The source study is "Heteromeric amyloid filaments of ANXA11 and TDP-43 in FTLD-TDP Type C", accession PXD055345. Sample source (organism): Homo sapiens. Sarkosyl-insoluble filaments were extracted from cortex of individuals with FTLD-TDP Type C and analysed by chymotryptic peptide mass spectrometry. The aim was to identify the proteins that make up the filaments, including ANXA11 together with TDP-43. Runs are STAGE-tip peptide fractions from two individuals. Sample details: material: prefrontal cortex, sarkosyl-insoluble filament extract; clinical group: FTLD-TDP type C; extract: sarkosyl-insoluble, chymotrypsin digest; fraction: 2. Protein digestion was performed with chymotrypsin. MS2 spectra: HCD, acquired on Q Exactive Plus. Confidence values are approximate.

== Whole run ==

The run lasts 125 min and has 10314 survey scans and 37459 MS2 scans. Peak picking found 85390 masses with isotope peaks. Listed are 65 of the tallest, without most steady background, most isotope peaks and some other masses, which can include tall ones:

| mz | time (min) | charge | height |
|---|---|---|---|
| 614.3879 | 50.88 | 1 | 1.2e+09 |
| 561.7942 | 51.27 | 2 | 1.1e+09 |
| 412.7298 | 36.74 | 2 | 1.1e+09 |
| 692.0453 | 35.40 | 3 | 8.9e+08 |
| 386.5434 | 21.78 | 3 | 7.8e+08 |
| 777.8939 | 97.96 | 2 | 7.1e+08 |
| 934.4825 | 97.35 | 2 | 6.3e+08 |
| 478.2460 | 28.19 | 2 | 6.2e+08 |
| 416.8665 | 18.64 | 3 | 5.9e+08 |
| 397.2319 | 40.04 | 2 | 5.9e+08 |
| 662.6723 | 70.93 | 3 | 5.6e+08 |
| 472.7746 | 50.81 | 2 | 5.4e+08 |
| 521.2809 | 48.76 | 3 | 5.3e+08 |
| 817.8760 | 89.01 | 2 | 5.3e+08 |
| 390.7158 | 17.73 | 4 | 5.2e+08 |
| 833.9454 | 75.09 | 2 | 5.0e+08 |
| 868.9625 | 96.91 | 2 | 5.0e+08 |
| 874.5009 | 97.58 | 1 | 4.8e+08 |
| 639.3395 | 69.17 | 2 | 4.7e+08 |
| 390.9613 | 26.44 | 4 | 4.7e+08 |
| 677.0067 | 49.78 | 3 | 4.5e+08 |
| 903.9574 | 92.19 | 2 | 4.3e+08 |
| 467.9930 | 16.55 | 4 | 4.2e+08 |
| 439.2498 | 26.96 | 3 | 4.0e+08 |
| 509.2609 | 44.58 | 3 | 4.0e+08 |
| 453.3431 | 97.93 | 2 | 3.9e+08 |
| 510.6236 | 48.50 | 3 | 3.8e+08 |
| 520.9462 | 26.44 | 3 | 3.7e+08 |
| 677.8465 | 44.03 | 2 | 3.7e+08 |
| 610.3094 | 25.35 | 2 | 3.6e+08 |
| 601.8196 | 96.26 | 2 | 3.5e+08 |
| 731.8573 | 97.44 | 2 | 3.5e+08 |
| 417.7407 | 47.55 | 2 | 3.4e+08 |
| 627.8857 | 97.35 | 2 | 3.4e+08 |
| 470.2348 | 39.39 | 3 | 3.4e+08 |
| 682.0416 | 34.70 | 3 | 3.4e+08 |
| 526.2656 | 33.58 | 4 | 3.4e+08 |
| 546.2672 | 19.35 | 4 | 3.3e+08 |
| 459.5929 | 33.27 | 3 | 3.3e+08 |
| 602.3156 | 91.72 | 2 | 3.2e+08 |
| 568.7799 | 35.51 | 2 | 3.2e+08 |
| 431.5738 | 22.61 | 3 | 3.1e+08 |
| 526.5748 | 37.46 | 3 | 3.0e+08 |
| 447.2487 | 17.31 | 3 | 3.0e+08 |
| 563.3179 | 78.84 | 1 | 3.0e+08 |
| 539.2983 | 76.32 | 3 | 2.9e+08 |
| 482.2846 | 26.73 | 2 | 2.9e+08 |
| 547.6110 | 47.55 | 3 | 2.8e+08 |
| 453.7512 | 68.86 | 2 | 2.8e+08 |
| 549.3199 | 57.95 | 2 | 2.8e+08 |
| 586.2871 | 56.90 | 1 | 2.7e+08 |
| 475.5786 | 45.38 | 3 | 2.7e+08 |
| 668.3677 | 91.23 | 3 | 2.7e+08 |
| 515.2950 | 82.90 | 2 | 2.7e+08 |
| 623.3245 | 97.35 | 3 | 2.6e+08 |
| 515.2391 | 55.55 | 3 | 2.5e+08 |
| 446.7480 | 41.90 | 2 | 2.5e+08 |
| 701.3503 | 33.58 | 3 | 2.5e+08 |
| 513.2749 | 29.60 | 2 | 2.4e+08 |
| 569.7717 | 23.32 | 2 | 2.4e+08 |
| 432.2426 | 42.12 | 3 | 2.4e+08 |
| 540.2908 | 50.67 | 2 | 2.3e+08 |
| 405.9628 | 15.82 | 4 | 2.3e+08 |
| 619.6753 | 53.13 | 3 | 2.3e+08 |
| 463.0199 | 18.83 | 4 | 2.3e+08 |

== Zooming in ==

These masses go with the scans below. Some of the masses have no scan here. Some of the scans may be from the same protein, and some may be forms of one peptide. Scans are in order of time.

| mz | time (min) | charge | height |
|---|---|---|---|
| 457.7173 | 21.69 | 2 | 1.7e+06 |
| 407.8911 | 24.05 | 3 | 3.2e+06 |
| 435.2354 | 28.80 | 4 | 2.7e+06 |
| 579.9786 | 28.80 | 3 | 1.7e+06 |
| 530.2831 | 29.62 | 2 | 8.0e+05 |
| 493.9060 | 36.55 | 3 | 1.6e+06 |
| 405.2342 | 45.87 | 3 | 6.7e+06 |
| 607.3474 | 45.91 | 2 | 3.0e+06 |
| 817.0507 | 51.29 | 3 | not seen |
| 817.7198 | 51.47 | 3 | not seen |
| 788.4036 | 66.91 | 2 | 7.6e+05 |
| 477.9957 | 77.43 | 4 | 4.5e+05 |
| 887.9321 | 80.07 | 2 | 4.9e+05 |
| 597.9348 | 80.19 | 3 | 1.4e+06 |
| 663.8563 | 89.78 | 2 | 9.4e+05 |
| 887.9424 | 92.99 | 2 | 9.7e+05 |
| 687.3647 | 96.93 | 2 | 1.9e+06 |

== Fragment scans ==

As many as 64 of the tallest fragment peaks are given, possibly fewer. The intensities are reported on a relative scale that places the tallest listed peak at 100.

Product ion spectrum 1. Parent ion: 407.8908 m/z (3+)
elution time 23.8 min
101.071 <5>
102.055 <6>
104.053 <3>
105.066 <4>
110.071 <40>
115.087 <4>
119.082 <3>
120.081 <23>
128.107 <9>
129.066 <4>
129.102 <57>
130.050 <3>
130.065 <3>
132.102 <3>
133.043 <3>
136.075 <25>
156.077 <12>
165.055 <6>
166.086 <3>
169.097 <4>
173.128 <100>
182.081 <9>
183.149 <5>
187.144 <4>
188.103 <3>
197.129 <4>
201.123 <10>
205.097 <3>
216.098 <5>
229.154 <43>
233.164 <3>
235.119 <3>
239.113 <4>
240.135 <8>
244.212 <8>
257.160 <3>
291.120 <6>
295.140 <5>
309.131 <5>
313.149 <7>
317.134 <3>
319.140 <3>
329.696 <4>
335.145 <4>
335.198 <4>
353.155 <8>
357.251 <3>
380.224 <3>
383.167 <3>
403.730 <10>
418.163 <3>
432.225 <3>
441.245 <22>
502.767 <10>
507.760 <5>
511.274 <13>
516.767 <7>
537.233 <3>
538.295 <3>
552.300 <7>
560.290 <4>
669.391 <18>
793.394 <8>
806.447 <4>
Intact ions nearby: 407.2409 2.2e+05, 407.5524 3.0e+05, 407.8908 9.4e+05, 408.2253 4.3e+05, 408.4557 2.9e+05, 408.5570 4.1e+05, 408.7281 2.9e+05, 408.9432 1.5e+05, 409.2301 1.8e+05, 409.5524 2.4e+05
Putative IDs:
1. SINTHPSQKPL, probability 0.99
From: Complement C3 (C3, P01024)
Peak labels: 101.071 Imm-Q, 110.071 Imm-H, 132.102 y1, 173.128 a2, 188.103 int. NT-28, 201.123 b2, 216.098 int. NT, 229.154 y2, 235.119 int. HP, 239.113 int. TH, 257.160 int. QK, 295.140 int. PSQ-18, 313.149 int. PSQ, 335.145 int. NTH-18, 335.198 y6^2, 353.155 int. NTH, 357.251 y3, 403.730 y7^2, 441.245 int. PSQK, 511.274 y9^2, 538.295 int. PSQKP, 669.391 y6, 806.447 y7

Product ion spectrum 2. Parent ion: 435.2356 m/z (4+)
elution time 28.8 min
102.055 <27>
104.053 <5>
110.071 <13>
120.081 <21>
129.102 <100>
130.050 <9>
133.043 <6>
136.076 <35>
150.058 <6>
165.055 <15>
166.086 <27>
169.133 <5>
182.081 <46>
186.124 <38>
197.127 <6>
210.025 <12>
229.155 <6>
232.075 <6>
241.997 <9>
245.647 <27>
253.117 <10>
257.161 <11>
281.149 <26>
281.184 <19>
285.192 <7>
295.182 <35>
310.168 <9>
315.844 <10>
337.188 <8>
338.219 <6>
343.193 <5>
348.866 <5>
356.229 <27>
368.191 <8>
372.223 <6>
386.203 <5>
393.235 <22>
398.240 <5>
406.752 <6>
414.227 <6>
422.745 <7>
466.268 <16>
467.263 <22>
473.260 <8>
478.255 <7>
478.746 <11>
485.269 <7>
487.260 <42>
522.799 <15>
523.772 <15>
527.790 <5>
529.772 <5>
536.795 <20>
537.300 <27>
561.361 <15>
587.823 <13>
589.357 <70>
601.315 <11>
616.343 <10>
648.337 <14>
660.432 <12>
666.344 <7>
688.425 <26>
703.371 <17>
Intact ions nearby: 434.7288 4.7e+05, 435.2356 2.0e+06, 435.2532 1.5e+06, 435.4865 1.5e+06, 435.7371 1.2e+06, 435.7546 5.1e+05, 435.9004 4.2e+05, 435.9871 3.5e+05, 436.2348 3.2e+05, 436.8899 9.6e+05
Putative IDs:
1. KKDLKAC(+57.02)EVEAGKVY, probability 0.99
From: Formin-2 (FMN2, Q9NZ56)
Peak labels: 102.055 Imm-E, 129.102 b2^2, 133.043 Imm-C(cam), 136.076 Imm-Y, 182.081 y1, 257.161 int. AGK, 281.149 y2, 285.192 int. GKV, 356.229 int. AGKV, 372.223 b3, 386.203 int. EAGK, 414.227 b7-17^2, 466.268 y4, 478.255 b8-18^2, 478.746 b8-17^2, 487.260 b8^2, 527.790 b9-18^2, 536.795 b9^2, 537.300 y5, 601.315 b10^2, 648.337 y6-18, 666.344 y6

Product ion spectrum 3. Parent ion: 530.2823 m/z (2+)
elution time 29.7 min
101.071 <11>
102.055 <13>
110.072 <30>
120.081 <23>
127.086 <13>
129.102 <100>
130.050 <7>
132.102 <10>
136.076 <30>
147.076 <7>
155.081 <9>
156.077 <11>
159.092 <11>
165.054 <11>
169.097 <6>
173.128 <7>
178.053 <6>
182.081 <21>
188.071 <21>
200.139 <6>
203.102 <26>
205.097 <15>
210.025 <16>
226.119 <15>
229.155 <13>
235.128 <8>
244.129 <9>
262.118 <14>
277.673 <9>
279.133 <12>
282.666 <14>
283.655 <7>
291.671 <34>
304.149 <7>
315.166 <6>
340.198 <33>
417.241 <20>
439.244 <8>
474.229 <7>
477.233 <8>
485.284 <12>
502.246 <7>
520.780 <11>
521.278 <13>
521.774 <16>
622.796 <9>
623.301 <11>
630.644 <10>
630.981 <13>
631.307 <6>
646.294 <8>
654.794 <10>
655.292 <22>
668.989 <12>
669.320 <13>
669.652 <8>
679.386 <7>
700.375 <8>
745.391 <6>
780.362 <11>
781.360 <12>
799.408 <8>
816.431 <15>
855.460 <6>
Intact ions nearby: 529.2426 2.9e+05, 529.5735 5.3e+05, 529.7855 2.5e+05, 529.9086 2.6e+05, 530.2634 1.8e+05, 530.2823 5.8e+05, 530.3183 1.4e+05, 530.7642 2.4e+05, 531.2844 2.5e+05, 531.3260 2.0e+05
Putative IDs:
1. DKAKINQGW, probability 0.50
From: Fermitin family homolog 2 (FERMT2, Q96AC1), if the peptide is right
Peak labels: 101.071 Imm-Q, 159.092 Imm-W, 205.097 y1, 226.119 b2-18, 244.129 b2, 262.118 y2, 315.166 b3, 521.278 precursor-18^2, 521.774 precursor-17^2, 745.391 y6, 799.408 y7-17, 816.431 y7, 855.460 b8

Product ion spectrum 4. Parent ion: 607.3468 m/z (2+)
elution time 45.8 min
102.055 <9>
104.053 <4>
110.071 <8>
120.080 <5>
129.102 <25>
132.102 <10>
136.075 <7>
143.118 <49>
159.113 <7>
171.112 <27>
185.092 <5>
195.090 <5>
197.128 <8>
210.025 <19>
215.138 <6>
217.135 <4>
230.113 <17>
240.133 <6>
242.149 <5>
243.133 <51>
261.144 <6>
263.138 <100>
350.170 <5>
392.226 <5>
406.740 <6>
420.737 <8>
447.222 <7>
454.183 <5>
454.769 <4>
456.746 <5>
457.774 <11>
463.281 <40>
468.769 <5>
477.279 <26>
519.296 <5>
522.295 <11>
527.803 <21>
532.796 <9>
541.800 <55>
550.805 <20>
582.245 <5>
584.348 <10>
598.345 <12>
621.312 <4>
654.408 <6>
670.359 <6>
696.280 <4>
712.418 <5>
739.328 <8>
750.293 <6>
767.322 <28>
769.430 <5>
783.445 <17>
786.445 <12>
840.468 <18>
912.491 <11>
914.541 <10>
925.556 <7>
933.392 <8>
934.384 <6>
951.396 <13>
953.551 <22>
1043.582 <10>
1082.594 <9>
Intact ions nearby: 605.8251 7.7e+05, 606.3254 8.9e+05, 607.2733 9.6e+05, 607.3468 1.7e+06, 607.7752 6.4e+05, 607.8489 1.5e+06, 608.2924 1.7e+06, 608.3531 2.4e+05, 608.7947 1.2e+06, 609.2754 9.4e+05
Putative IDs:
1. GLEKRQGALEL, probability 0.99
From: Complement C3 (C3, P01024)
Peak labels: 102.055 Imm-E, 132.102 y1, 143.118 a2, 171.112 b2, 242.149 int. GAL, 243.133 y2-18, 261.144 y2, 420.737 b8^2, 457.774 y8^2, 468.769 b9-17^2, 477.279 b9^2, 522.295 y9^2, 532.796 b10-18^2, 541.800 b10^2, 584.348 b5, 598.345 precursor-18^2, 769.430 b7, 786.445 y7, 840.468 b8, 914.541 y8, 925.556 a9, 953.551 b9, 1043.582 y9, 1082.594 b10
Probably mixed in: GHMQQGGAPSPF (2+), giving 263.138 y2, 350.170 y3, 447.222 y4, 454.183 b4, 582.245 b5, 767.322 b8

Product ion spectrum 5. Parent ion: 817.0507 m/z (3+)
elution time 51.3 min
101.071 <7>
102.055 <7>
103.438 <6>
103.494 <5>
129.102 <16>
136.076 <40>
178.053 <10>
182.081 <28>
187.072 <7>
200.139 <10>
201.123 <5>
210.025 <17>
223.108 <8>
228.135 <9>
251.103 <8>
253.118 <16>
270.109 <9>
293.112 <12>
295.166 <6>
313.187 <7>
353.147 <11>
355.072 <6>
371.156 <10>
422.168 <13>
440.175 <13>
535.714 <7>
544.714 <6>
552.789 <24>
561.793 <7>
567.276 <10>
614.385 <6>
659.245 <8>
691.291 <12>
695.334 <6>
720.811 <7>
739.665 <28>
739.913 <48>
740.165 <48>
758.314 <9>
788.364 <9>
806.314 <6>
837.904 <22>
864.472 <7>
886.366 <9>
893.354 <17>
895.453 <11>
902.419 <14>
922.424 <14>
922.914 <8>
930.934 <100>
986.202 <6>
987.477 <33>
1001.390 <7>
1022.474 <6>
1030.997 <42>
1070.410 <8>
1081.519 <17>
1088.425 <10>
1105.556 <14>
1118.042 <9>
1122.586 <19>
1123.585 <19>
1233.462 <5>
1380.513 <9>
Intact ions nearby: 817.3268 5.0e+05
Putative IDs:
1. EGTTSLGEVRTPSQLSDNNC(+57.02)RQ, probability 0.99
From: Vacuolar protein sorting-associated protein 26B (VPS26B, Q4G0F5)
Peak labels: 101.071 Imm-Q, 102.055 a1, 187.072 b2, 270.109 b3-18, 371.156 b4-18, 691.291 y5, 788.364 y13^2, 806.314 y6, 837.904 y14^2, 893.354 y7, 902.419 y15^2, 922.424 y16-17^2, 930.934 y16^2, 987.477 y17^2, 1022.474 y18-17^2, 1030.997 y18^2, 1081.519 y19^2

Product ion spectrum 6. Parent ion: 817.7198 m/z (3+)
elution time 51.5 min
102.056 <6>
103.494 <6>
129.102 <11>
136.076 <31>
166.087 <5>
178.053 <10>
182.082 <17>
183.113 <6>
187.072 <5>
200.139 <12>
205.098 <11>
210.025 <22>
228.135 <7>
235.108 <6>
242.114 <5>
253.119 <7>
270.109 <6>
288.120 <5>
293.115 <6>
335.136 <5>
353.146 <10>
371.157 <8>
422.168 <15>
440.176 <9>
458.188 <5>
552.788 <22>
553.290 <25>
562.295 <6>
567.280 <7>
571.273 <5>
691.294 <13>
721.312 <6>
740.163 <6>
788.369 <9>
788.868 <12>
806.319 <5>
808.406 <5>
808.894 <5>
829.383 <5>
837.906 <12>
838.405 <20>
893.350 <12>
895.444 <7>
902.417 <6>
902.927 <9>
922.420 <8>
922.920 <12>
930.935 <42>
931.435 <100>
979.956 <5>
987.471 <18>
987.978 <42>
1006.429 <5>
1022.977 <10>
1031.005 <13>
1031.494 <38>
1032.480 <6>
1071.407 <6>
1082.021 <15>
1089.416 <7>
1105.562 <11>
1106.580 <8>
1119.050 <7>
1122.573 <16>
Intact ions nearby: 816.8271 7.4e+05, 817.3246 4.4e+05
Putative IDs:
1. EGTTSLGEVRTPSQLSDNNC(+57.02)RQ at M+2, probability 0.99
From: Vacuolar protein sorting-associated protein 26B (VPS26B, Q4G0F5)
Peak labels: 102.056 a1, 187.072 b2, 270.109 b3-18, 288.120 b3, 371.157 b4-18, 458.188 b5-18, 571.273 b6-18, 691.294 y5, 788.369 y13^2, 788.868 y13^2 iso1, 806.319 y6, 829.383 y14-17^2, 837.906 y14^2, 838.405 y14^2 iso1, 893.350 y7, 902.417 y15^2, 902.927 y15^2 iso1, 922.420 y16-17^2, 922.920 y16-17^2 iso1, 930.935 y16^2, 931.435 y16^2 iso1, 987.471 y17^2, 987.978 y17^2 iso1, 1006.429 y8, 1031.005 y18^2

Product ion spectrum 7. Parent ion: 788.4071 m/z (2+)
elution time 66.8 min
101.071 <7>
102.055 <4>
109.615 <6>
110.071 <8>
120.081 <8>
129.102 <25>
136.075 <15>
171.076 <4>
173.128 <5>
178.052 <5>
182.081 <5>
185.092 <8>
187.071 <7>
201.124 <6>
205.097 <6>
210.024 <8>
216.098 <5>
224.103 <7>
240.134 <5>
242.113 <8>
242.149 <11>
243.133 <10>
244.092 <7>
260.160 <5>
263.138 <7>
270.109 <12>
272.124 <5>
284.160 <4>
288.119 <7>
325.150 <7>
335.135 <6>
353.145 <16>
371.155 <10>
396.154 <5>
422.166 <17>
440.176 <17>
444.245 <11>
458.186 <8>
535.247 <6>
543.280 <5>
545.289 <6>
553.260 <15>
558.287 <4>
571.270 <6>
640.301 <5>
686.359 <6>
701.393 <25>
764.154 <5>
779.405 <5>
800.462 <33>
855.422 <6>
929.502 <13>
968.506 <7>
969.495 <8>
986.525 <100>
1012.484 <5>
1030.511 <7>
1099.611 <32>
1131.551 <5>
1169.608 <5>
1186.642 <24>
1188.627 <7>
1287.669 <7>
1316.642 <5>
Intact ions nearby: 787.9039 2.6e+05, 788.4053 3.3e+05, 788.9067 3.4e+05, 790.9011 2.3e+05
Putative IDs:
1. EGTTSLGEVRTPSQL at M+1, probability 0.99
From: Vacuolar protein sorting-associated protein 26B (VPS26B, Q4G0F5)
Peak labels: 101.071 Imm-Q, 102.055 a1, 173.128 int. SL-28, 185.092 int. PS, 187.071 b2, 201.124 int. SL, 216.098 int. SQ, 242.149 y2-18, 243.133 y2-17, 260.160 y2, 270.109 b3-18, 288.119 b3, 371.155 b4-18, 444.245 y4, 458.186 b5-18, 545.289 y5, 571.270 b6-18, 686.359 y13-17^2, 701.393 y6, 800.462 y7, 929.502 y8, 968.506 y9-18, 969.495 y9-17, 986.525 y9, 1030.511 b10, 1099.611 y10, 1169.608 y11-17, 1186.642 y11

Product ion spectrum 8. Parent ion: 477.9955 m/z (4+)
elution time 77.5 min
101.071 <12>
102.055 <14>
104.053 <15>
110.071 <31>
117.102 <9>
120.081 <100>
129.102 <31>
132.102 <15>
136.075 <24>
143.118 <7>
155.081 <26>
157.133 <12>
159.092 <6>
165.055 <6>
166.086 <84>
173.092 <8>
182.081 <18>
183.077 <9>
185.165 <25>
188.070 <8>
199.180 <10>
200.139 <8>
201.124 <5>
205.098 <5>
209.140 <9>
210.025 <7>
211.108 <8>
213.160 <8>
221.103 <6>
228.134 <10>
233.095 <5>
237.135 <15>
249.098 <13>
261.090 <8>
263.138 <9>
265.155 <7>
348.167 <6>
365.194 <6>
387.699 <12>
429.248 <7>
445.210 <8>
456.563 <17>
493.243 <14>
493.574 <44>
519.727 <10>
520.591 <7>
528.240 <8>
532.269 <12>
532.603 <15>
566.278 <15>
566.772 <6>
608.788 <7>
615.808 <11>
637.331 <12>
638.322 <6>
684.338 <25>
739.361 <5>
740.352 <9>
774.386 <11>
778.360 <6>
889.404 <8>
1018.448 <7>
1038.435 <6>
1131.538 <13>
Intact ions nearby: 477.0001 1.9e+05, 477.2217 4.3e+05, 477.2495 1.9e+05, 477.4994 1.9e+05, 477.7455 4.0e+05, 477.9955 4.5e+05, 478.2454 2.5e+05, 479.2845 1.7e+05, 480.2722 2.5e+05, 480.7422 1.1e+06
Putative IDs:
1. EALVQHVIEDHERIGY at M+1, probability 0.99
From: Activity-dependent neuroprotector homeobox protein (ADNP, Q9H2P0)
Peak labels: 101.071 Imm-Q, 102.055 a1, 110.071 Imm-H, 136.075 Imm-Y, 173.092 a2, 182.081 y1, 183.077 b2-18, 365.194 int. VQH, 387.699 y6^2, 445.210 y7^2, 456.563 y11^3, 532.269 y13^3, 532.603 y13^3 iso1, 566.278 y9^2, 615.808 y10^2, 637.331 y5, 684.338 y11^2, 739.361 y12-18^2, 774.386 y6, 889.404 y7, 1018.448 y8, 1131.538 y9

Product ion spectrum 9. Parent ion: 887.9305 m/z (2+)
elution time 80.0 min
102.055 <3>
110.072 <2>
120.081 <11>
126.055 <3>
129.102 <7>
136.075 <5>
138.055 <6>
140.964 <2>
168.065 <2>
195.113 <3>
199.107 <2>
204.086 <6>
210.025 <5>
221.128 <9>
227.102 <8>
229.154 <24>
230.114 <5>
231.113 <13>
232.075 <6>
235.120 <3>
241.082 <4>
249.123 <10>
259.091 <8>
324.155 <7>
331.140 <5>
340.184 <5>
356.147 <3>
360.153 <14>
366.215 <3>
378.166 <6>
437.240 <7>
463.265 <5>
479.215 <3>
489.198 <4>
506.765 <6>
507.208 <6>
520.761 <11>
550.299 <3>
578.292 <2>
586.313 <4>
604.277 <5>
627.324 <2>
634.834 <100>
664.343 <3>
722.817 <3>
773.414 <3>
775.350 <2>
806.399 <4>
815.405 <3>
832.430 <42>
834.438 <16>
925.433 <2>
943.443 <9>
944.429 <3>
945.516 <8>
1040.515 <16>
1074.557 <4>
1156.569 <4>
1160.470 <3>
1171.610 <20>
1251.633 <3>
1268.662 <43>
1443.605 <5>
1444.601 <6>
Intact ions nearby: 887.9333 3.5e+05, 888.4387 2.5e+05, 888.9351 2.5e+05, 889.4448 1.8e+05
Putative IDs:
1. FTEEPPELPANSPHPL, probability 0.90
From: H(+)/Cl(-) exchange transporter 4 (CLCN4, P51793)
Peak labels: 102.055 Imm-E, 110.072 Imm-H, 120.081 Imm-F, 195.113 int. PP, 199.107 int. EP-28, 221.128 a2, 227.102 int. EP, 229.154 y2, 231.113 b2-18, 235.120 int. PH, 241.082 int. EE-18, 249.123 b2, 259.091 int. EE, 324.155 int. EPP, 340.184 int. PEL, 356.147 int. EEP, 360.153 b3-18, 366.215 y3, 378.166 b3, 437.240 int. PPEL, 463.265 y4, 479.215 a4, 489.198 b4-18, 507.208 b4, 550.299 y5, 586.313 y11^2, 634.834 y12^2, 664.343 y6, 815.405 y8-17, 832.430 y8, 925.433 b8-18, 943.443 b8, 945.516 y9, 1074.557 y10, 1171.610 y11, 1251.633 y12-17, 1268.662 y12

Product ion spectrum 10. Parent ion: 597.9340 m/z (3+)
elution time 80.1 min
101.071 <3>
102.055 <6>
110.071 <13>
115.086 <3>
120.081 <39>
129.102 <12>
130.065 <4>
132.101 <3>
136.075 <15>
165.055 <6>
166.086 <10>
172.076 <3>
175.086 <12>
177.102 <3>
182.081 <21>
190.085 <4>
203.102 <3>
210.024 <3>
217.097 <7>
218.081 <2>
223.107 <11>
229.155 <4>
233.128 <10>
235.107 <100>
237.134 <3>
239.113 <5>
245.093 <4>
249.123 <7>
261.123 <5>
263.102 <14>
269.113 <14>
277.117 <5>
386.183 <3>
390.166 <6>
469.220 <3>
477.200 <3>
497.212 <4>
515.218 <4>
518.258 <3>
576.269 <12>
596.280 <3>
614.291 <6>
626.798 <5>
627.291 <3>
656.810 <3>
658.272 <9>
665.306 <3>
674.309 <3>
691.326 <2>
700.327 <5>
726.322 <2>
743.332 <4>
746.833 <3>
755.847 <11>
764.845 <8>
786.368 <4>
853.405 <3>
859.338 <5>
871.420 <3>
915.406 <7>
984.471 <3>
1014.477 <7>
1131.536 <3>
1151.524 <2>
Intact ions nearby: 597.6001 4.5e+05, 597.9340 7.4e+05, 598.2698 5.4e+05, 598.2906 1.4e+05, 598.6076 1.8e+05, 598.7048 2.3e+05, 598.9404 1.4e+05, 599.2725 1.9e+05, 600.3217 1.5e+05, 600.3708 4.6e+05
Putative IDs:
1. DFEFTHVEKPYESY at M+1, probability 0.99
From: Vacuolar protein sorting-associated protein 26B (VPS26B, Q4G0F5)
Peak labels: 102.055 Imm-E, 110.071 Imm-H, 120.081 Imm-F, 136.075 Imm-Y, 182.081 y1, 233.128 int. PY-28, 235.107 a2, 237.134 int. HV, 239.113 int. TH, 245.093 b2-18, 249.123 int. FT, 261.123 int. PY, 263.102 b2, 269.113 y2, 277.117 int. FE, 386.183 int. FTH, 390.166 int. PYE, 477.200 int. PYES, 518.258 int. EKPY, 576.269 y9^2, 626.798 y10^2, 658.272 y5, 691.326 y11-18^2, 700.327 y11^2, 755.847 y12-18^2, 764.845 y12^2, 786.368 y6, 915.406 y7, 1014.477 y8, 1151.524 y9

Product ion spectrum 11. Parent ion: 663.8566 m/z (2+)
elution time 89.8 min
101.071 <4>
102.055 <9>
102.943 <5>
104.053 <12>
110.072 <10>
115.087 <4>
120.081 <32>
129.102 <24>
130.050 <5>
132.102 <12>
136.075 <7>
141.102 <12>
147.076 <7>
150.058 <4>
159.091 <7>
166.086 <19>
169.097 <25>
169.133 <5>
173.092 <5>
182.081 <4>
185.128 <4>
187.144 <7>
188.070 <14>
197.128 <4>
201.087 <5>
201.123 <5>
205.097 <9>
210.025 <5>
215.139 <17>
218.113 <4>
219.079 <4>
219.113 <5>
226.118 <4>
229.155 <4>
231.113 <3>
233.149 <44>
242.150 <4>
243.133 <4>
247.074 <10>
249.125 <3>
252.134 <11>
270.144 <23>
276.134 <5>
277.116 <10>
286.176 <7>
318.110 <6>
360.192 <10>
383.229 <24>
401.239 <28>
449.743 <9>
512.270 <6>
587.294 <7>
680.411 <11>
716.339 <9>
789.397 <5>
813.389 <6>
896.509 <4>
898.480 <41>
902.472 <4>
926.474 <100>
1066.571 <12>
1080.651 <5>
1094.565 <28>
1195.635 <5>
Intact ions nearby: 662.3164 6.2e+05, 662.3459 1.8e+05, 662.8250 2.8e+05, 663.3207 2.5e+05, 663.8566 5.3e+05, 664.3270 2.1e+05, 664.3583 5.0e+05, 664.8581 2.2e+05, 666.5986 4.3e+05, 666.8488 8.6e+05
Putative IDs:
1. MDALREPLPATL, probability 0.99
From: RNA cytosine C(5)-methyltransferase NSUN2 (NSUN2, Q08J23)
Peak labels: 102.055 Imm-E, 104.053 Imm-M, 132.102 y1, 141.102 int. PA-28, 169.097 int. PA, 173.092 int. AT, 185.128 int. AL, 215.139 y2-18, 219.079 a2, 233.149 y2, 247.074 b2, 252.134 int. PAT-18, 270.144 int. PAT, 286.176 y3-18, 318.110 b3, 383.229 y4-18, 401.239 y4, 512.270 b9^2, 587.294 b5, 716.339 b6, 813.389 b7, 896.509 y8, 898.480 a8, 926.474 b8, 1066.571 a10, 1080.651 y10, 1094.565 b10

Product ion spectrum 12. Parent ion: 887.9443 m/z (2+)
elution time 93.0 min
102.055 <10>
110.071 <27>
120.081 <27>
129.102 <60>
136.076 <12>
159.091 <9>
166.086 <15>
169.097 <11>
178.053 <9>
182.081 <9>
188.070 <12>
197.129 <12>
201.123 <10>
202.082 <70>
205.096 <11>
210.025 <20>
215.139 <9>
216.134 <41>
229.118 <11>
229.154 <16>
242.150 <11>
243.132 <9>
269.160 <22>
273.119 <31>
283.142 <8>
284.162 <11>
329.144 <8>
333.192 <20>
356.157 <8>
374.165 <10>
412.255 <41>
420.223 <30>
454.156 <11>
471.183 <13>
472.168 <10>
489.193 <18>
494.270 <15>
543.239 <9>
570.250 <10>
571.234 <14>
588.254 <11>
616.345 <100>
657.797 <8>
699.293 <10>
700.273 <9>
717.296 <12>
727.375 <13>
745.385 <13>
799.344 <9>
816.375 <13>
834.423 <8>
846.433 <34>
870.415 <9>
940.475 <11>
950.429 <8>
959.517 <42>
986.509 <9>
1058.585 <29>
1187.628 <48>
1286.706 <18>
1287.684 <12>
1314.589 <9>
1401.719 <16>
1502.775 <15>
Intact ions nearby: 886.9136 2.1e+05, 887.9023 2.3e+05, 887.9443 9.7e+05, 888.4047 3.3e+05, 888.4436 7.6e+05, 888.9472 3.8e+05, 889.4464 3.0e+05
Putative IDs:
1. SNATDVEVLTEPVSKW, probability 0.99
From: Thymidine kinase 2, mitochondrial (TK2, O00142)
Peak labels: 102.055 Imm-E, 159.091 Imm-W, 197.129 int. PV, 201.123 int. VE-28, 202.082 b2, 205.096 y1, 215.139 int. LT, 216.134 int. SK, 229.118 int. VE, 273.119 b3, 284.162 int. PVS, 333.192 y2, 356.157 b4-18, 374.165 b4, 412.255 int. PVSK, 420.223 y3, 471.183 b5-18, 472.168 b5-17, 489.193 b5, 570.250 b6-18, 571.234 b6-17, 616.345 y5, 699.293 b7-18, 700.273 b7-17, 717.296 b7, 727.375 y6-18, 745.385 y6, 799.344 b8-17, 816.375 b8, 846.433 y7, 959.517 y8, 1058.585 y9, 1187.628 y10, 1286.706 y11, 1401.719 y12, 1502.775 y13

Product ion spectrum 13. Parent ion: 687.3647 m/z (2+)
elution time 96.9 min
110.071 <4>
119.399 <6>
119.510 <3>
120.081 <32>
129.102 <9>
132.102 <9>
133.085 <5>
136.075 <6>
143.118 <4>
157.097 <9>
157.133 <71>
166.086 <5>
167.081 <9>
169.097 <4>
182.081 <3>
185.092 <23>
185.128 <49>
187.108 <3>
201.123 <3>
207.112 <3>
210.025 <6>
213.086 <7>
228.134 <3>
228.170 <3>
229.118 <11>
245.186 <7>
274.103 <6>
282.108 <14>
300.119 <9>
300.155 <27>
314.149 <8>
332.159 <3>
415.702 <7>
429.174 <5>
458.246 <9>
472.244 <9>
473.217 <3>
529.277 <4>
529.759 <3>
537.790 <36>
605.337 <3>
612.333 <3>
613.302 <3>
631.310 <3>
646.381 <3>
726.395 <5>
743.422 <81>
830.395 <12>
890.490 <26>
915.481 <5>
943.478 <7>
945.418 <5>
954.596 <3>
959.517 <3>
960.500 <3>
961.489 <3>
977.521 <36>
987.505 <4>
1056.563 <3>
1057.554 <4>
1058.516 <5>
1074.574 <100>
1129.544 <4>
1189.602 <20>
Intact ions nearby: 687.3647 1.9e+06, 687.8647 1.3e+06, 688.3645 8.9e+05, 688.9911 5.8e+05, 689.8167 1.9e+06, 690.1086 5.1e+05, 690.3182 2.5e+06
Putative IDs:
1. ALDPSFPRMNLL, probability 0.99
From: RNA cytosine C(5)-methyltransferase NSUN2 (NSUN2, Q08J23)
Peak labels: 120.081 Imm-F, 132.102 y1, 157.097 int. PS-28, 157.133 a2, 167.081 int. PS-18, 185.092 int. PS, 185.128 b2, 201.123 int. LD-28, 213.086 int. DP, 228.134 int. NL, 229.118 int. LD, 245.186 y2, 282.108 int. DPS-18, 300.119 int. DPS, 300.155 b3, 314.149 int. PSF-18, 332.159 int. PSF, 529.277 y9-17^2, 537.790 y9^2, 613.302 b6-18, 631.310 b6, 726.395 y6-17, 743.422 y6, 890.490 y7, 959.517 y8-18, 960.500 y8-17, 977.521 y8, 1056.563 y9-18, 1057.554 y9-17, 1074.574 y9, 1129.544 b10, 1189.602 y10

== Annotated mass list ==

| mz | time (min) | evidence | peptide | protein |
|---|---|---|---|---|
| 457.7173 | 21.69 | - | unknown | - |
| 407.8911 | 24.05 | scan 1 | SINTHPSQKPL | C3 |
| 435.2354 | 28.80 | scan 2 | KKDLKAC(+57.02)EVEAGKVY | FMN2 |
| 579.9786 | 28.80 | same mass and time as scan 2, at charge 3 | KKDLKAC(+57.02)EVEAGKVY | FMN2 |
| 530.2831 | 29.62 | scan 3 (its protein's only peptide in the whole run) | DKAKINQGW (uncertain) | FERMT2, if the peptide is right (rests on one peptide) |
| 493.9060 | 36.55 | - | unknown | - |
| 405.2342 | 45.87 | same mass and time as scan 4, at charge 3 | GLEKRQGALEL | C3 |
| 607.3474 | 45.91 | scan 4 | GLEKRQGALEL | C3 |
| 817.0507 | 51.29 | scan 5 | EGTTSLGEVRTPSQLSDNNC(+57.02)RQ | VPS26B |
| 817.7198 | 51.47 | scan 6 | EGTTSLGEVRTPSQLSDNNC(+57.02)RQ at M+2 | VPS26B |
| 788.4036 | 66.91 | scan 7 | EGTTSLGEVRTPSQL at M+1 | VPS26B |
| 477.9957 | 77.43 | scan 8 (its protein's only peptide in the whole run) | EALVQHVIEDHERIGY at M+1 | ADNP (rests on one peptide) |
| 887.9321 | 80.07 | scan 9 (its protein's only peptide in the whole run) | FTEEPPELPANSPHPL | CLCN4 (rests on one peptide) |
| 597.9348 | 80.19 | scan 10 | DFEFTHVEKPYESY at M+1 | VPS26B |
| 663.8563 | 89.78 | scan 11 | MDALREPLPATL | NSUN2 |
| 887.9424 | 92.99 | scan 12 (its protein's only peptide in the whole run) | SNATDVEVLTEPVSKW | TK2 (rests on one peptide) |
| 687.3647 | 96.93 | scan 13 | ALDPSFPRMNLL | NSUN2 |

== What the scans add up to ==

- Scans 1 and 4: 2 peptides of Complement C3 (C3, P01024). These scans cover residues 410-420 and 1038-1048 of its 1663 residues.
- Scans 5, 6, 7 and 10: 3 peptides of Vacuolar protein sorting-associated protein 26B (VPS26B, Q4G0F5). These scans cover residues 106-119 and 315-336 of its 336 residues.
- Scans 11 and 13: 2 peptides of RNA cytosine C(5)-methyltransferase NSUN2 (NSUN2, Q08J23). These scans cover residues 67-78 and 538-549 of its 767 residues.